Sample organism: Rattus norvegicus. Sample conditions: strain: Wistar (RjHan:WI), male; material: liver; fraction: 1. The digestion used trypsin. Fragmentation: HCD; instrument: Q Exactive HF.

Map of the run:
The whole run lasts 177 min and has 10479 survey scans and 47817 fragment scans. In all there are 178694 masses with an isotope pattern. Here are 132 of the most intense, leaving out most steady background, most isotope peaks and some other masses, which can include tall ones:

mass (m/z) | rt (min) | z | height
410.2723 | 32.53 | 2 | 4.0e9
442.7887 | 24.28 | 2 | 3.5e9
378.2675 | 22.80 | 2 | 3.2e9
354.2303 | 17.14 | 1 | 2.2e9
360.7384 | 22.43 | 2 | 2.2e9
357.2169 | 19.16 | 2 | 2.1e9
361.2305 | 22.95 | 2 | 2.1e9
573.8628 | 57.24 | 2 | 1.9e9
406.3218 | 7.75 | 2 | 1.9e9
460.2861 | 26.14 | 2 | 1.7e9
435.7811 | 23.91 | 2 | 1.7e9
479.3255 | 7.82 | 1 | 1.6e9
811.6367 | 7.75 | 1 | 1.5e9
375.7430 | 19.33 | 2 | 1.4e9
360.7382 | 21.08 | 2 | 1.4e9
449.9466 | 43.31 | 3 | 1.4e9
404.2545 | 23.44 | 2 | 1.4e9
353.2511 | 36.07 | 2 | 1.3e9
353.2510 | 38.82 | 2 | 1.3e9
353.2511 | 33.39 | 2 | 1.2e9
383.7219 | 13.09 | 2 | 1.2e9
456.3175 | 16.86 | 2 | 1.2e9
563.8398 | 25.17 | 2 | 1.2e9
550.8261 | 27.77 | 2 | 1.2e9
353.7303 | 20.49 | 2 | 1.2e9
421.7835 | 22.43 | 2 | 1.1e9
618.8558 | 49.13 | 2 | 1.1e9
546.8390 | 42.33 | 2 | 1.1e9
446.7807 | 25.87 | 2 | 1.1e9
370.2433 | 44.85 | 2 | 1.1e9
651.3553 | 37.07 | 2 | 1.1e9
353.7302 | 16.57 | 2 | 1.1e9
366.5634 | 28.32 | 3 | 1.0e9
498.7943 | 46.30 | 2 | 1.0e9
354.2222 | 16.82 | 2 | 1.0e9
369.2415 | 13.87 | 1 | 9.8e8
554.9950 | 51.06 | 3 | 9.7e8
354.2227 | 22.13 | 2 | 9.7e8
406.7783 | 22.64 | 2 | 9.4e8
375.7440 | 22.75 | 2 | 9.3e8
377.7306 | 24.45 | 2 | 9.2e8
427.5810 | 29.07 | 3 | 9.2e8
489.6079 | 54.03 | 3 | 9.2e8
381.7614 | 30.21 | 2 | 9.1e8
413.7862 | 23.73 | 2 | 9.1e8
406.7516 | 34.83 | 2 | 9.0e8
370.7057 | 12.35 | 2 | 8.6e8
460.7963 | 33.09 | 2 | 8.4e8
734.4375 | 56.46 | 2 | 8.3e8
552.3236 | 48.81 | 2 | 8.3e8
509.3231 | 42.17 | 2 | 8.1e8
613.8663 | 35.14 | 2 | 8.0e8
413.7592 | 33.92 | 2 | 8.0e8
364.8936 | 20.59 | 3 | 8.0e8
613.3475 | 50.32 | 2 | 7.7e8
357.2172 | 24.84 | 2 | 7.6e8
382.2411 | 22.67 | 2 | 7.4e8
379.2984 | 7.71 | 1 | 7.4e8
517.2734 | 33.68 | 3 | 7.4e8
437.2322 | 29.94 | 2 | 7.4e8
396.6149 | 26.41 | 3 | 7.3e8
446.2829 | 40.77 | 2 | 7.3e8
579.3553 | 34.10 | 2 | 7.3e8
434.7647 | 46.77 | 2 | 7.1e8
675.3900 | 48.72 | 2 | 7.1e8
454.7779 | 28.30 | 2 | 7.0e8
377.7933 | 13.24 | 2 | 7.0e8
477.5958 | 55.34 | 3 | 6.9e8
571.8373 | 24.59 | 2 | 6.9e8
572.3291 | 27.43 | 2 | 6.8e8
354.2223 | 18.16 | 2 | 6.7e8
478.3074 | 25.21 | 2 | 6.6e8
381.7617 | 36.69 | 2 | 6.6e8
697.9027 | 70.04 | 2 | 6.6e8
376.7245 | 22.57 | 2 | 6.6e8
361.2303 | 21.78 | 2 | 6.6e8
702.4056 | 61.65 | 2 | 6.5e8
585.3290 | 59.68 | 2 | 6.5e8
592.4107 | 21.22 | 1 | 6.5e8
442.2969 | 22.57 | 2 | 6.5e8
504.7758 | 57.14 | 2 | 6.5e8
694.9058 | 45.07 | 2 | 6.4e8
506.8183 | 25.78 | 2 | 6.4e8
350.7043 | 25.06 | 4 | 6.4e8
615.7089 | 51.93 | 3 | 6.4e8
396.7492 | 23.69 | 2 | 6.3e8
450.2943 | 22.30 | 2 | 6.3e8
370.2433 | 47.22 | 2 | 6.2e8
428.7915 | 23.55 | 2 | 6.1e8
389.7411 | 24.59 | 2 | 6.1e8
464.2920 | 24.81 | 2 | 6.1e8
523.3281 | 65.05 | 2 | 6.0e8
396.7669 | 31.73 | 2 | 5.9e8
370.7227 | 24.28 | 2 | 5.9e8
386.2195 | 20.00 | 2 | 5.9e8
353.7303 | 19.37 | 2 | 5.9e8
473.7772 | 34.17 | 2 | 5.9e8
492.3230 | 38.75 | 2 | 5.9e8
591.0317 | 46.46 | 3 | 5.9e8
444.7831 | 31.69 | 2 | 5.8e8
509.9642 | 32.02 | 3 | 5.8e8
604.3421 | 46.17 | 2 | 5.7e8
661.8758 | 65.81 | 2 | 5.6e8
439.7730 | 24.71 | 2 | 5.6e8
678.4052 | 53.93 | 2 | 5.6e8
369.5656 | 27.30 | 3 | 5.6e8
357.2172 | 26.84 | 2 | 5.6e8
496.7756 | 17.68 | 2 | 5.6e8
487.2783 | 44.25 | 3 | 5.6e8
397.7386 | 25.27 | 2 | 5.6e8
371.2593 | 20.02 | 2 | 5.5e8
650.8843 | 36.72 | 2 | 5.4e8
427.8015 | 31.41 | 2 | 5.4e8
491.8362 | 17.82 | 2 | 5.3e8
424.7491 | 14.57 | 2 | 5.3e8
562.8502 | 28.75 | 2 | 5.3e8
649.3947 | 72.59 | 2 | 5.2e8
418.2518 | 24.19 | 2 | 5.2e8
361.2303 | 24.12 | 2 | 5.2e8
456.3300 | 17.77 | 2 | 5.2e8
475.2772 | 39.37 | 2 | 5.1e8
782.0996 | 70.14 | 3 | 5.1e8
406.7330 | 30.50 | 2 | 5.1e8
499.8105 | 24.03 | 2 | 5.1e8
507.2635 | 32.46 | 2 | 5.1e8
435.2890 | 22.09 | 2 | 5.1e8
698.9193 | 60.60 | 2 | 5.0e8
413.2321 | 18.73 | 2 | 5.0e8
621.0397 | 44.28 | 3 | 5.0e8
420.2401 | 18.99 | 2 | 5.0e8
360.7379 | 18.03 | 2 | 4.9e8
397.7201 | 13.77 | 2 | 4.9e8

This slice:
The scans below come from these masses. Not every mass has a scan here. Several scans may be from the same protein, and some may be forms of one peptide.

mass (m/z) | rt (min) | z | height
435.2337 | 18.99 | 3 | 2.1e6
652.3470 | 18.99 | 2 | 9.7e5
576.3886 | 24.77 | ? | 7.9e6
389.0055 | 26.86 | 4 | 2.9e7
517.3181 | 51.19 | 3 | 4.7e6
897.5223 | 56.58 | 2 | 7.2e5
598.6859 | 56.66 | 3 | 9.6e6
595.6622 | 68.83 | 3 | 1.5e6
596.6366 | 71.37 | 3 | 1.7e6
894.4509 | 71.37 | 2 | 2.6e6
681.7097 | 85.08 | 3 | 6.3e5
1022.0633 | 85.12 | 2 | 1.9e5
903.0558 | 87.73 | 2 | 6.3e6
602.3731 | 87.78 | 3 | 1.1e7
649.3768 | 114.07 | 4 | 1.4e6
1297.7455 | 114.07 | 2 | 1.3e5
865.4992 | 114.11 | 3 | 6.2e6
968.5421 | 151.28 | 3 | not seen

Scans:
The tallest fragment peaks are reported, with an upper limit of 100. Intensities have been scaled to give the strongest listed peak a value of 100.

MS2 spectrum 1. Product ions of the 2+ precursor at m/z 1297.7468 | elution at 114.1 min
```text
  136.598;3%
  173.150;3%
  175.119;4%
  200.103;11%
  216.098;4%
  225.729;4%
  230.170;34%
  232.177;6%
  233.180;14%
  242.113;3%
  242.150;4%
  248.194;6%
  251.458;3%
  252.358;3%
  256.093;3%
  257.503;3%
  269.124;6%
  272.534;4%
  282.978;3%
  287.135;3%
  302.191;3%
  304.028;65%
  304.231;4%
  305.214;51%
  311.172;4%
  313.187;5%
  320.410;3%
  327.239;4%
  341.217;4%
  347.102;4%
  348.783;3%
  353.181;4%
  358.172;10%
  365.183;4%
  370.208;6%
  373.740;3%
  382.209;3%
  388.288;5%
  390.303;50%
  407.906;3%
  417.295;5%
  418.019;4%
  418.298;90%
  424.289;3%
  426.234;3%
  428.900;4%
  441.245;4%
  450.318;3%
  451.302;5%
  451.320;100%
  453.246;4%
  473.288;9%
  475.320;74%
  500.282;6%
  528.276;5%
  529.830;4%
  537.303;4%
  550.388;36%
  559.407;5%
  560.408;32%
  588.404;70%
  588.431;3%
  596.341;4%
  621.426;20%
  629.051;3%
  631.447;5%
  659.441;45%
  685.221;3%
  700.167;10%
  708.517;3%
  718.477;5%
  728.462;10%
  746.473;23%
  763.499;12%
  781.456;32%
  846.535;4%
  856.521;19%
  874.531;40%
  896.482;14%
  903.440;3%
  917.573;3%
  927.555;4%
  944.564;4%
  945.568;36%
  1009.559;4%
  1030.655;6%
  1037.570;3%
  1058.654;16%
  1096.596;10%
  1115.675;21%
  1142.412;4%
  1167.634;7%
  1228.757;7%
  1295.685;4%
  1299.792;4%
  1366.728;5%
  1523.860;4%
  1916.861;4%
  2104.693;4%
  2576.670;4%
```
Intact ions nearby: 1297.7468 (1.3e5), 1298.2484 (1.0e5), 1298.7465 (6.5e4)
Ions assigned: 451.32: y1 | 550.39: y2 | 621.43: y3 | 781.46: y4 | 896.48: y5 | 1009.56: y6 | 1096.60: y7 | 1167.63: y8 | 1295.69: y9 | 1366.73: y10 | 418.30: b1 | 475.32: b2 | 588.40: b3 | 659.44: b4 | 746.47: b5 | 874.53: b6 | 945.57: b7 | 1058.65: b8 | 1115.68: b9 | 1228.76: b10 | 1299.79: b11 | 728.46: b5-H2O | 856.52: b6-H2O | 927.56: b7-H2O | 390.30: a1 | 560.41: a3 | 631.45: a4 | 718.48: a5 | 846.54: a6 | 917.57: a7 | 1030.66: a8 | 200.10: QA internal | 216.10: SQ internal | 242.15: GIA internal | 269.12: ASQ-H2O internal | 287.14: ASQ internal | 313.19: QAL internal | 347.10: DC(cam)A internal | 358.17: ASQA internal | 370.21: QALG internal | 305.21: whole tag
Call: (tmtpro)-IGIASQALGIAQASLDC(cam)AVK(tmtpro) (99%)
Source protein: Short-chain specific acyl-CoA dehydrogenase, mitochondrial (Acads, P15651)

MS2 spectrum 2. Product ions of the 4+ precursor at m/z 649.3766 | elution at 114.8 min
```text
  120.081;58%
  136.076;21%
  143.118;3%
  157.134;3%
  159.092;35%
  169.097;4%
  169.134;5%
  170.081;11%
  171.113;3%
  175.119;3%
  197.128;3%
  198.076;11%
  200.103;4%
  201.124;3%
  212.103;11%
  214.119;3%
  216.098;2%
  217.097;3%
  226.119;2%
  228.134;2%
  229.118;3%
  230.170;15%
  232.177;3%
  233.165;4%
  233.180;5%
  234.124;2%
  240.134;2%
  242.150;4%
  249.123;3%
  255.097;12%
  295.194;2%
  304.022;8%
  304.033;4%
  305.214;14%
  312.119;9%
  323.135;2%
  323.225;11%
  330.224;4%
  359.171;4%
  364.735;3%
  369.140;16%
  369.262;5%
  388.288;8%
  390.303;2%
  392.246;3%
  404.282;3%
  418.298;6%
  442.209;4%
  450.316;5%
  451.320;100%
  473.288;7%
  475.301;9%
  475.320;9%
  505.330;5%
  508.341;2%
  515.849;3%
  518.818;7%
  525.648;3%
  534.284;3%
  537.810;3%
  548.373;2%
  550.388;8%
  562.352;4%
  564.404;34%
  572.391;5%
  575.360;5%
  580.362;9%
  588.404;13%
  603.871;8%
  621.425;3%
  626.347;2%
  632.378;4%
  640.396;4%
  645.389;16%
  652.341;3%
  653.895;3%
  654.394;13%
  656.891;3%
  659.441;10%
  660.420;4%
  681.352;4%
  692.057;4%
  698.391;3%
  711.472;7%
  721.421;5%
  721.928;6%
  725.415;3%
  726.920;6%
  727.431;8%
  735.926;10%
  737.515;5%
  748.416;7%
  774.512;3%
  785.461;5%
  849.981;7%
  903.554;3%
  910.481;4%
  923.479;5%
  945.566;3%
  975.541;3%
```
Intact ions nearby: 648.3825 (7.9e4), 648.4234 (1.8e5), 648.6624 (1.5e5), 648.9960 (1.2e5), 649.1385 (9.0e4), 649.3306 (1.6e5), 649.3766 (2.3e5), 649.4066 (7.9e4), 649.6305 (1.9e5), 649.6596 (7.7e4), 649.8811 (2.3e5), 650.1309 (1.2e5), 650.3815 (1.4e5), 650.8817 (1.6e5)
Same neutral mass as scan 1, in a different charge state. Recurring here: scan 1's b1, b2, b3, b4, b7, y1, y2 and y3.
Ions assigned: 451.32: y1 | 550.39: y2 | 621.43: y3 | 418.30: b1 | 475.32: b2 | 588.40: b3 | 659.44: b4 | 945.57: b7 | 390.30: a1 | 242.15: GIA internal | 305.21: whole tag
Call: (tmtpro)-IGIASQALGIAQASLDC(cam)AVK(tmtpro) (90%)
Source protein: Short-chain specific acyl-CoA dehydrogenase, mitochondrial (Acads, P15651)

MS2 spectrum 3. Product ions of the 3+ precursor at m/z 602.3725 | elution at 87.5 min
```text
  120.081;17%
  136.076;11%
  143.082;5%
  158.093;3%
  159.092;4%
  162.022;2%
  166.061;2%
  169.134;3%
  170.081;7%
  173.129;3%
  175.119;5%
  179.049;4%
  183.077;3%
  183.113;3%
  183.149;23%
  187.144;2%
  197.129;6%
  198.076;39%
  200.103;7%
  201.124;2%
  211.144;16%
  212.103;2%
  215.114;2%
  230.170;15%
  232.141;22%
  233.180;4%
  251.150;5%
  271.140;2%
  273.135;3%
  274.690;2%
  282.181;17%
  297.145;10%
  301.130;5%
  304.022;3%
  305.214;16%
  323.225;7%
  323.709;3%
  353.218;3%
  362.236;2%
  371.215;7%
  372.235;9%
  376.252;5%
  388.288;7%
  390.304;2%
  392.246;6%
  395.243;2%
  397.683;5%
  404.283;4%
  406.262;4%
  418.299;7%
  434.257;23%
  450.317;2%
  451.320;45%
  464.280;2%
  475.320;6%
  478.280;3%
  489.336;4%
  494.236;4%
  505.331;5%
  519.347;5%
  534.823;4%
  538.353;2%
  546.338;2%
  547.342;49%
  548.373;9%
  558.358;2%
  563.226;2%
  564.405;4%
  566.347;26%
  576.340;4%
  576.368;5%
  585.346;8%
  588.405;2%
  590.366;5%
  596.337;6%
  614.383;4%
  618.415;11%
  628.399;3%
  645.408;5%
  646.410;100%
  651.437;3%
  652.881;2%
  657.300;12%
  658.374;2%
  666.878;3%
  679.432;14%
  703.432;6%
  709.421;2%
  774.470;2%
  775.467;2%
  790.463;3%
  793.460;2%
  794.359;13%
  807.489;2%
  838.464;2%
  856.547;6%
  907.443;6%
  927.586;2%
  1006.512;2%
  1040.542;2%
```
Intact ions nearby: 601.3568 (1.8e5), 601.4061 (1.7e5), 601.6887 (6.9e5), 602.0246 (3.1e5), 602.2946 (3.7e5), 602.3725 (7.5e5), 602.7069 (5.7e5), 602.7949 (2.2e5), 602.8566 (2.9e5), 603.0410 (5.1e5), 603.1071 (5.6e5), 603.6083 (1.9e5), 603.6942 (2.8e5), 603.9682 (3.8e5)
Ions assigned: 451.32: y1 | 566.35: y2 | 679.43: y3 | 807.49: y4 | 434.26: b1 | 547.34: b2 | 646.41: b3 | 856.55: b5 | 927.59: b6 | 790.46: y4-NH3 | 395.24: y4-H2O++ | 628.40: b3-H2O | 406.26: a1 | 519.35: a2 | 618.42: a3 | 271.14: AAQ internal | 282.18: PIA internal | 353.22: PIAA internal | 305.21: whole tag
Call: (tmtpro)-ELVPIAAQLDK(tmtpro) (99%)
Source protein: Short-chain specific acyl-CoA dehydrogenase, mitochondrial (Acads, P15651)

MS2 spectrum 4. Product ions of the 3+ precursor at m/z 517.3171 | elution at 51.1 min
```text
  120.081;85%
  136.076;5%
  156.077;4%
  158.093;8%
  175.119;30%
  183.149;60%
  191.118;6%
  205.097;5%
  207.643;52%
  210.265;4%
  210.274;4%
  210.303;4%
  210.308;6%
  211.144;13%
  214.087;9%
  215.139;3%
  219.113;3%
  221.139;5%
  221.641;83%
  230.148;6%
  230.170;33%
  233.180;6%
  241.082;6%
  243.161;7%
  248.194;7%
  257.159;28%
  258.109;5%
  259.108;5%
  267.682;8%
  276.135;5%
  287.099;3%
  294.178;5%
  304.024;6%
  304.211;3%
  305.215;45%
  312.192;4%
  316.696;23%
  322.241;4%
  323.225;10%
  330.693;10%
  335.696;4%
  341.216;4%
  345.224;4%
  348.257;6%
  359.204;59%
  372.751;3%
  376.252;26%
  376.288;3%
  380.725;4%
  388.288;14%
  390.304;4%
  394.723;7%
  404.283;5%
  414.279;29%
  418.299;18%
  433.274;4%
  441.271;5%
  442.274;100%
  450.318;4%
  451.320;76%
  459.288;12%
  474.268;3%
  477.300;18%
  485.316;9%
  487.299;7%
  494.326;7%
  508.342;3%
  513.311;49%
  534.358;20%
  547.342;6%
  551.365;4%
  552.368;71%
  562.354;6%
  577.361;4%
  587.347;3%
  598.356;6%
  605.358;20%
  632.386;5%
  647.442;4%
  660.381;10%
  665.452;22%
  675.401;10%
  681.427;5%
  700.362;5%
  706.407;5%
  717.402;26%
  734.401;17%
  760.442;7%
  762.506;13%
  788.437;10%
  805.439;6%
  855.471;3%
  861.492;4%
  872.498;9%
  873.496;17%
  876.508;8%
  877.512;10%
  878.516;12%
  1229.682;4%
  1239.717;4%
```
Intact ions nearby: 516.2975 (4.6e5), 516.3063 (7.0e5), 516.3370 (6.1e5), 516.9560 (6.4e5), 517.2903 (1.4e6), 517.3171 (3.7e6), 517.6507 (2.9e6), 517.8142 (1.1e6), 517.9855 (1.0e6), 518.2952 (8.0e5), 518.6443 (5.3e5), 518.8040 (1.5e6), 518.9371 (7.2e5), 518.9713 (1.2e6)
Ions assigned: 451.32: y1 | 552.37: y2 | 665.45: y3 | 762.51: y4 | 442.27: b1 | 221.64: b1++ | 513.31: b2 | 257.16: b2++ | 660.38: b3 | 330.69: b3++ | 717.40: b4 | 359.20: b4++ | 788.44: b5 | 394.72: b5++ | 534.36: y2-H2O | 267.68: y2-H2O++ | 647.44: y3-H2O | 372.75: y4-H2O++ | 414.28: a1 | 485.32: a2 | 632.39: a3 | 760.44: a5 | 183.15: PL-CO internal | 191.12: AF-CO internal | 205.10: FG internal | 211.14: PL internal | 215.14: LT internal | 219.11: AF internal | 276.14: AFG internal | 312.19: PLT internal | 120.08: imm F | 305.22: whole tag
Call: (tmtpro)-HAFGAPLTK(tmtpro) (99%)
Source protein: Short-chain specific acyl-CoA dehydrogenase, mitochondrial (Acads, P15651)

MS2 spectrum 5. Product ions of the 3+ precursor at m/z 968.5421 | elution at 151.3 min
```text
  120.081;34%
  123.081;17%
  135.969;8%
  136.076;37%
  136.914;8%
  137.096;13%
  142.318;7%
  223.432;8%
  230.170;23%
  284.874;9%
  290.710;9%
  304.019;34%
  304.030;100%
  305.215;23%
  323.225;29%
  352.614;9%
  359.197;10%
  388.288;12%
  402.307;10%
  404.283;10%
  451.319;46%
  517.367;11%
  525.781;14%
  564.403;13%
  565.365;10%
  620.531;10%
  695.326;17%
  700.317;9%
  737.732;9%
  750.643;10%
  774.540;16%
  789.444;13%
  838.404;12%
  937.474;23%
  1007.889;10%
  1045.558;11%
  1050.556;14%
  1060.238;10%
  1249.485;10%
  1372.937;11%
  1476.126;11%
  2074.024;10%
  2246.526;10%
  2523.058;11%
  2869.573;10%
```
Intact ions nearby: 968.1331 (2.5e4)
Ions assigned: 451.32: y1 | 564.40: y2 | 774.54: y4 | 838.40: b6 | 937.47: b7 | 1050.56: b8 | 136.08: imm Y | 305.22: whole tag
Call: (tmtpro)-GC(cam)ASTGVIMSVNNSLYLGPILK(tmtpro) picked at isotope +1 (90%)
Source protein: Short-chain specific acyl-CoA dehydrogenase, mitochondrial (Acads, P15651)

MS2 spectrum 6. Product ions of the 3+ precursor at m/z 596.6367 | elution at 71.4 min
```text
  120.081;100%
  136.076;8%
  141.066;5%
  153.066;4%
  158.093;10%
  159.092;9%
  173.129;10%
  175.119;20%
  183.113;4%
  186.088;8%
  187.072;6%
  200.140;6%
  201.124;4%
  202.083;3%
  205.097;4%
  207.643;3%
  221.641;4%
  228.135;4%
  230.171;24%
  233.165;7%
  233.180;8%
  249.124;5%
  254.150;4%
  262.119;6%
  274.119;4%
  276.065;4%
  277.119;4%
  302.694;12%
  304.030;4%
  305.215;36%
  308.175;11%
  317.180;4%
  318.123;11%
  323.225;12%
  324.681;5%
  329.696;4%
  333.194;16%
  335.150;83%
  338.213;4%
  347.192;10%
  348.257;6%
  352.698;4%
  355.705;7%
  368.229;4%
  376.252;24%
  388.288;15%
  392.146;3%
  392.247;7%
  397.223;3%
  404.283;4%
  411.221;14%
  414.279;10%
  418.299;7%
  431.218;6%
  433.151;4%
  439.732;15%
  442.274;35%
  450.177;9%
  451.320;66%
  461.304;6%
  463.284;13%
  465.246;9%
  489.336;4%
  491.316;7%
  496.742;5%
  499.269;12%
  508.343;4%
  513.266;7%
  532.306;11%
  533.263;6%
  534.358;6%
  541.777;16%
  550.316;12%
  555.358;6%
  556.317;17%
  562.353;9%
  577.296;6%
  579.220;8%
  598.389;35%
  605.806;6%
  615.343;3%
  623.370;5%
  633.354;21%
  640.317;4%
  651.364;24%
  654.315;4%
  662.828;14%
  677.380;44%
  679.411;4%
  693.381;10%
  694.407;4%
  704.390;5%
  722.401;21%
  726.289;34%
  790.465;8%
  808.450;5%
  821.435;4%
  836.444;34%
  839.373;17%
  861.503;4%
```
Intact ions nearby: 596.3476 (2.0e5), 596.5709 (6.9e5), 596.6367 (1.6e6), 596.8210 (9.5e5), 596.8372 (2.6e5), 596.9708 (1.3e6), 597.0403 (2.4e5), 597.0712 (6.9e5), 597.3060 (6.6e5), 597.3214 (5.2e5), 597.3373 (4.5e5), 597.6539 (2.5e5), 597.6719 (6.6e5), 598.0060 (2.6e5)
Ions assigned: 175.12: y1 | 335.15: y2 | 450.18: y3 | 579.22: y4 | 726.29: y5 | 839.37: y6 | 376.25: b1 | 463.28: b2 | 550.32: b3 | 651.36: b4 | 722.40: b5 | 836.44: b6 | 158.09: y1-NH3 | 318.12: y2-NH3 | 433.15: y3-NH3 | 532.31: b3-H2O | 633.35: b4-H2O | 704.39: b5-H2O | 348.26: a1 | 623.37: a4 | 694.41: a5 | 808.45: a6 | 392.15: FED internal | 120.08: imm F | 305.22: whole tag
Call: (tmtpro)-ASSTANLIFEDC(cam)R (99%)
Source protein: Short-chain specific acyl-CoA dehydrogenase, mitochondrial (Acads, P15651)

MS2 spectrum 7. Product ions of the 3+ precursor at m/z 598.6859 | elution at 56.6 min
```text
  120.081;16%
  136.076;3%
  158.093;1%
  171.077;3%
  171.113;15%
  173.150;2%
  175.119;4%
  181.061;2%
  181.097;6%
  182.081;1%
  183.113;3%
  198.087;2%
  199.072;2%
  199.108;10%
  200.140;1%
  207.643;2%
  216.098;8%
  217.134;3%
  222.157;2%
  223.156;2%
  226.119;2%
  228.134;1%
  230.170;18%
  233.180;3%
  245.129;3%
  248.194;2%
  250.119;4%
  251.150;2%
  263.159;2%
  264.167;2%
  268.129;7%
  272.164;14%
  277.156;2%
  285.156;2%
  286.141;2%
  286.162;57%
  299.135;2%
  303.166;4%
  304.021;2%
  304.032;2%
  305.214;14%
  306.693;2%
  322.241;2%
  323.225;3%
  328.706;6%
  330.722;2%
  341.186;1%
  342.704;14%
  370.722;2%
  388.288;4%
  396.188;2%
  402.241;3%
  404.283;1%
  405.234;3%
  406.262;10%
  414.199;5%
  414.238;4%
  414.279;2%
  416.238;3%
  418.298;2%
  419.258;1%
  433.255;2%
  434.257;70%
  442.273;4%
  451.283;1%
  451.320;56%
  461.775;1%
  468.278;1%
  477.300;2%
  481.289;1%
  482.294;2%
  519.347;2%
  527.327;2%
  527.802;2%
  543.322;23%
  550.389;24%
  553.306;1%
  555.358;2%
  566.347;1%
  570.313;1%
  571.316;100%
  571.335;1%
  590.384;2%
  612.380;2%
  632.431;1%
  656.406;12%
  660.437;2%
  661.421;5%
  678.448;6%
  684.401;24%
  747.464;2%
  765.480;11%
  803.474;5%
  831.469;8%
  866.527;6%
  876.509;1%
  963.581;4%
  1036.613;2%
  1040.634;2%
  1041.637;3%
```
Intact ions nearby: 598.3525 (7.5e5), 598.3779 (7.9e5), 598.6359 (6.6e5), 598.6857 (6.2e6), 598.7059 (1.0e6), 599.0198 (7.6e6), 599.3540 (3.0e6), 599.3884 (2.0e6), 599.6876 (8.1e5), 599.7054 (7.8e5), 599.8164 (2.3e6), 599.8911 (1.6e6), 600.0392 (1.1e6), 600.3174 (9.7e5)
Ions assigned: 451.32: y1 | 550.39: y2 | 678.45: y3 | 765.48: y4 | 866.53: y5 | 963.58: y6 | 482.29: y6++ | 434.26: b1 | 571.32: b2 | 286.16: b2++ | 684.40: b3 | 342.70: b3++ | 831.47: b4 | 416.24: b4++ | 660.44: y3-H2O | 661.42: y3-NH3 | 747.46: y4-H2O | 553.31: b2-H2O | 277.16: b2-H2O++ | 406.26: a1 | 543.32: a2 | 656.41: a3 | 803.47: a4 | 171.11: PT-CO internal | 181.10: PT-H2O internal | 198.09: SQ-H2O internal | 199.11: PT internal | 200.14: QV-CO internal | 216.10: SQ internal | 217.13: FP-CO internal | 223.16: HL-CO internal | 228.13: QV internal | 245.13: FP internal | 251.15: HL internal | 268.13: PTS-H2O internal | 286.14: PTS internal | 414.20: PTSQ internal | 120.08: imm F | 305.21: whole tag
Call: (tmtpro)-EHLFPTSQVK(tmtpro) (99%)
Source protein: Short-chain specific acyl-CoA dehydrogenase, mitochondrial (Acads, P15651)

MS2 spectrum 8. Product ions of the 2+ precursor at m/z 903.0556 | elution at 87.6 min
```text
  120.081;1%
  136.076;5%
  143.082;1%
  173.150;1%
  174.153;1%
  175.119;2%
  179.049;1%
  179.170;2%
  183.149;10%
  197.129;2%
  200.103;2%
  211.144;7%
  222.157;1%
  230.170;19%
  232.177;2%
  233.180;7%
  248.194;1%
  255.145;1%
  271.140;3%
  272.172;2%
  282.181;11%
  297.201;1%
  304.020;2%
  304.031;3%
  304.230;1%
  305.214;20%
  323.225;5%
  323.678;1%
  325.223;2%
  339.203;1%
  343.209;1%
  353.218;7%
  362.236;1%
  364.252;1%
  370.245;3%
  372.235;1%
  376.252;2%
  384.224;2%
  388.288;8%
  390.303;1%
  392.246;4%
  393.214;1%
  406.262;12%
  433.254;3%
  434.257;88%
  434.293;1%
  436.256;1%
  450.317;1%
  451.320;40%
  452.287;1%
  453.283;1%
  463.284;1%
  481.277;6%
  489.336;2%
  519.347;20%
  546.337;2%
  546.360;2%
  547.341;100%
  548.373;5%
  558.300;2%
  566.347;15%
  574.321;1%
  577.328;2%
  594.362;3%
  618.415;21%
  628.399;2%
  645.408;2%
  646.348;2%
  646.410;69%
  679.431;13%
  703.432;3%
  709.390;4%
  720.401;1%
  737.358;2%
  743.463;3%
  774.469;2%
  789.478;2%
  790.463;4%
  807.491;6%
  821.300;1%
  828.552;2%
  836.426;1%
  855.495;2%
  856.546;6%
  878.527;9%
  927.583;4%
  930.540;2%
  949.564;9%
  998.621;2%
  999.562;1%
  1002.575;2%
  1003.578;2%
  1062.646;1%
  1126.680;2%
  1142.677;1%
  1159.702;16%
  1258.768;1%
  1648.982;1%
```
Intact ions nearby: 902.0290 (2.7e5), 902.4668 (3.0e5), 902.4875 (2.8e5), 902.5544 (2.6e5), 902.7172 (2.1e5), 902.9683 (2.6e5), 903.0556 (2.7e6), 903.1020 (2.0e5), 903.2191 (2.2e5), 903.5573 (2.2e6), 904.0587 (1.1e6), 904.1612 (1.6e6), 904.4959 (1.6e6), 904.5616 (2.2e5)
The same neutral mass as scan 3, in a different charge state and at about the same time. Recurring here: that scan's b2, b3, b5, b6, y1, y2, y3 and y4.
Ions assigned: 451.32: y1 | 566.35: y2 | 679.43: y3 | 807.49: y4 | 878.53: y5 | 949.56: y6 | 1062.65: y7 | 1159.70: y8 | 1258.77: y9 | 434.26: b1 | 547.34: b2 | 646.41: b3 | 743.46: b4 | 856.55: b5 | 927.58: b6 | 998.62: b7 | 1126.68: b8 | 434.29: y1-NH3 | 789.48: y4-H2O | 790.46: y4-NH3 | 1142.68: y8-NH3 | 628.40: b3-H2O | 406.26: a1 | 519.35: a2 | 618.42: a3 | 828.55: a5 | 143.08: AA internal | 183.15: PI-CO internal | 197.13: VP internal | 200.10: AQ internal | 211.14: PI internal | 271.14: AAQ internal | 282.18: PIA internal | 353.22: PIAA internal | 384.22: IAAQ internal | 481.28: PIAAQ internal | 594.36: PIAAQL internal | 305.21: whole tag
Call: (tmtpro)-ELVPIAAQLDK(tmtpro) (99%)
Source protein: Short-chain specific acyl-CoA dehydrogenase, mitochondrial (Acads, P15651)

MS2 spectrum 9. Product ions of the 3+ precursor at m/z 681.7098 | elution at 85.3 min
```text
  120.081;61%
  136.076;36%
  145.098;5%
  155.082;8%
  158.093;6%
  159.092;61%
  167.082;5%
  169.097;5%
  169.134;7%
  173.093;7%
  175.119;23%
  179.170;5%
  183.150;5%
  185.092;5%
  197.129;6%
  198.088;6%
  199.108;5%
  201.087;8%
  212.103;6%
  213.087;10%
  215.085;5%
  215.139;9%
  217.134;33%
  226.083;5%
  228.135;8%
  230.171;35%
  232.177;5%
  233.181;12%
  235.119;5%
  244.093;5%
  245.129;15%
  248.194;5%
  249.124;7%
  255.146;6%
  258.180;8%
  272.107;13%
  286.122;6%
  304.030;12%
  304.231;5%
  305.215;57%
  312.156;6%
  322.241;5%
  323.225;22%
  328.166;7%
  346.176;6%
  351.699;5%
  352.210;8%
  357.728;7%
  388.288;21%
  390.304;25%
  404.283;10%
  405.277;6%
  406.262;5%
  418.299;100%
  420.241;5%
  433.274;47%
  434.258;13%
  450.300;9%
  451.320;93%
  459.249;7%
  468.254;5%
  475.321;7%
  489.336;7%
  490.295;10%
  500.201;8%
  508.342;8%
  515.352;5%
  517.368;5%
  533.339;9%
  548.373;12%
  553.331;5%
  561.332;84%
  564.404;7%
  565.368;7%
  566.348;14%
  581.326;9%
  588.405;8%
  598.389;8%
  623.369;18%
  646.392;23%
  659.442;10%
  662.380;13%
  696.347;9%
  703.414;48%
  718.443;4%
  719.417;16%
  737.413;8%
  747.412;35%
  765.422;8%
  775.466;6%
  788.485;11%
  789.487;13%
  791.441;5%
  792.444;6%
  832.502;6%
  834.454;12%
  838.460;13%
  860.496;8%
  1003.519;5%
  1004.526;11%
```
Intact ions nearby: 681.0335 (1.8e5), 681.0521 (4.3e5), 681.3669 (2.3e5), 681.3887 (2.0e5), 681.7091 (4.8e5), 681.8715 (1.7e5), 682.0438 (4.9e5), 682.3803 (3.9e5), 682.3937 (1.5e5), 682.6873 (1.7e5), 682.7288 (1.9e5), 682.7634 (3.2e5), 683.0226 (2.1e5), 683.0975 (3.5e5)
Ions assigned: 451.32: y1 | 566.35: y2 | 623.37: y3 | 737.41: y4 | 838.46: y5 | 433.27: b1 | 561.33: b2 | 747.41: b3 | 860.50: b4 | 405.28: a1 | 533.34: a2 | 719.42: a3 | 832.50: a4 | 328.17: TPF-H2O internal | 346.18: TPF internal | 120.08: imm F | 159.09: imm W | 305.22: whole tag
Call: (tmtpro)-QQWITPFTNGDK(tmtpro) (99%)
Source protein: Short-chain specific acyl-CoA dehydrogenase, mitochondrial (Acads, P15651)

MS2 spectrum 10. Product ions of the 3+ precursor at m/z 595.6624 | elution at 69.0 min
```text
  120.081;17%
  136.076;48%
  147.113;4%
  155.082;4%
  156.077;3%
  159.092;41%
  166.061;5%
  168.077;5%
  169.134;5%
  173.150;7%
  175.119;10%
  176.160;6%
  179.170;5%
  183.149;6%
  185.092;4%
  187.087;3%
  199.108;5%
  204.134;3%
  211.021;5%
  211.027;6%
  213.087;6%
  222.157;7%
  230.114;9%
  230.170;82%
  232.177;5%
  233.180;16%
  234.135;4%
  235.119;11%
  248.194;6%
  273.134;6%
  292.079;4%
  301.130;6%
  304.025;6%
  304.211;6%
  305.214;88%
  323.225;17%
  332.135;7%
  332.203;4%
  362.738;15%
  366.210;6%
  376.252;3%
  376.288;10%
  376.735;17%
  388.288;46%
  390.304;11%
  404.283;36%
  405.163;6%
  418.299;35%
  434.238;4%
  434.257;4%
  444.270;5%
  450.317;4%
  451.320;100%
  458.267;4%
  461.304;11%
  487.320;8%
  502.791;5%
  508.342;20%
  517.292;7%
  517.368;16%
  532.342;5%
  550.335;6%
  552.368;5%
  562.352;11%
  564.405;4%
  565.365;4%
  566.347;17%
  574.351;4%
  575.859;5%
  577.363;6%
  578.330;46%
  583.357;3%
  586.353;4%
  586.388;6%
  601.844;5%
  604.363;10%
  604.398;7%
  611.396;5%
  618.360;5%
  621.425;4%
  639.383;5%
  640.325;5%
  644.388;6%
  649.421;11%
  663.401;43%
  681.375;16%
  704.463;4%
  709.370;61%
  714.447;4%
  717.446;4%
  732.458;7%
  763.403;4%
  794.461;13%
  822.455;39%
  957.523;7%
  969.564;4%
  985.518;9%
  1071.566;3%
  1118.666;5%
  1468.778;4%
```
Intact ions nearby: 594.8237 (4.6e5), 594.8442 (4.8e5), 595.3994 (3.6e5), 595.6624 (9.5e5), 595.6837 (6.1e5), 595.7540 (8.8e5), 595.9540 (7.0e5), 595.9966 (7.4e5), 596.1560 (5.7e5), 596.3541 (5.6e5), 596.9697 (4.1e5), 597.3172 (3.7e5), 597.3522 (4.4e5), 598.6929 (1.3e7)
Ions assigned: 451.32: y1 | 566.35: y2 | 663.40: y3 | 332.20: y3++ | 418.30: b1 | 578.33: b2 | 709.37: b3 | 822.46: b4 | 985.52: b5 | 390.30: a1 | 550.34: a2 | 681.38: a3 | 794.46: a4 | 957.52: a5 | 405.16: C(cam)ML internal | 136.08: imm Y | 305.21: whole tag
Call: (tmtpro)-LC(cam)MLYHPDK(tmtpro) (99%)
Source protein: DnaJ homolog subfamily C member 11 (Dnajc11, A6IUF7)

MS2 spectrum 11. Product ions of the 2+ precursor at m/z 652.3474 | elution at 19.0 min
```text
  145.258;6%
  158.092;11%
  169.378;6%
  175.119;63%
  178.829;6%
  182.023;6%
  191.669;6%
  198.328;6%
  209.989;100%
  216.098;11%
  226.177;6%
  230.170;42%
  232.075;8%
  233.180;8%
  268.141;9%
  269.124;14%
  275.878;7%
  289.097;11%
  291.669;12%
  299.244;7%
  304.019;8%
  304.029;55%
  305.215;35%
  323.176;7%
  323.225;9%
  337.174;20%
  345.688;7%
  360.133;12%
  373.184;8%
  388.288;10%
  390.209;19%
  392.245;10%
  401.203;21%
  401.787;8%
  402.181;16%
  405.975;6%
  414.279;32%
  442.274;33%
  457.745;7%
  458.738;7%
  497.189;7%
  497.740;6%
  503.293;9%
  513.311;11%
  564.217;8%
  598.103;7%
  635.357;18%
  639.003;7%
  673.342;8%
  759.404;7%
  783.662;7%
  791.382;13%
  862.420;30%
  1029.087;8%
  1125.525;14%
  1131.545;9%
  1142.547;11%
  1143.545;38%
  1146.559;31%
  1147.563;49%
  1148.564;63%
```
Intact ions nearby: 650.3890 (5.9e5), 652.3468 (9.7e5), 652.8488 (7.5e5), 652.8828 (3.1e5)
Ions assigned: 175.12: y1 | 390.21: y3 | 503.29: y4 | 791.38: y6 | 862.42: y7 | 442.27: b1 | 513.31: b2 | 673.34: b3 | 401.20: b4++ | 457.75: b5++ | 158.09: y1-NH3 | 373.18: y3-NH3 | 414.28: a1 | 360.13: AC(cam)Q internal | 402.18: C(cam)QL internal | 305.22: whole tag
Call: (tmtpro)-HAC(cam)QLSQR (98%)
Source protein: Pyridoxal-dependent decarboxylase domain-containing protein 1 (Pdxdc1, A0A1W2Q6L1)

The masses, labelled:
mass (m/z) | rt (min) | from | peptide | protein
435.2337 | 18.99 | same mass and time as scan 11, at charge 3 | (tmtpro)-HAC(cam)QLSQR | Pdxdc1
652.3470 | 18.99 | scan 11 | (tmtpro)-HAC(cam)QLSQR | Pdxdc1
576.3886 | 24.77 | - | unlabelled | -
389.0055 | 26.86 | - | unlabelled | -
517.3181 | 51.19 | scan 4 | (tmtpro)-HAFGAPLTK(tmtpro) | Acads
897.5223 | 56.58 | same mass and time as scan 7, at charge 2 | (tmtpro)-EHLFPTSQVK(tmtpro) | Acads
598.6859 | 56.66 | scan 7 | (tmtpro)-EHLFPTSQVK(tmtpro) | Acads
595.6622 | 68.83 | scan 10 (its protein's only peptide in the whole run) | (tmtpro)-LC(cam)MLYHPDK(tmtpro) | Dnajc11 (rests on one peptide)
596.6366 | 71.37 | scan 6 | (tmtpro)-ASSTANLIFEDC(cam)R | Acads
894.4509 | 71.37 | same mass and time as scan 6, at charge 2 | (tmtpro)-ASSTANLIFEDC(cam)R | Acads
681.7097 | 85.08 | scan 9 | (tmtpro)-QQWITPFTNGDK(tmtpro) | Acads
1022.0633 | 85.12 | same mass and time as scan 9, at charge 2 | (tmtpro)-QQWITPFTNGDK(tmtpro) | Acads
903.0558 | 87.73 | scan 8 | (tmtpro)-ELVPIAAQLDK(tmtpro) | Acads
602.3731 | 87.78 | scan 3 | (tmtpro)-ELVPIAAQLDK(tmtpro) | Acads
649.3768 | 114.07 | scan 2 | (tmtpro)-IGIASQALGIAQASLDC(cam)AVK(tmtpro) | Acads
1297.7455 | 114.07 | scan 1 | (tmtpro)-IGIASQALGIAQASLDC(cam)AVK(tmtpro) | Acads
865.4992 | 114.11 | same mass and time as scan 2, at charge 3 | (tmtpro)-IGIASQALGIAQASLDC(cam)AVK(tmtpro) | Acads
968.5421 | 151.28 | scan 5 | (tmtpro)-GC(cam)ASTGVIMSVNNSLYLGPILK(tmtpro) picked at isotope +1 | Acads

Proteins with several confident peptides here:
- Scans 1, 2, 3, 4, 5, 6, 7, 8 and 9: 7 peptides of Short-chain specific acyl-CoA dehydrogenase, mitochondrial (Acads, P15651). These scans cover residues 52-72, 108-129, 137-148, 235-247, 273-292 and 298-306 of its 412 residues.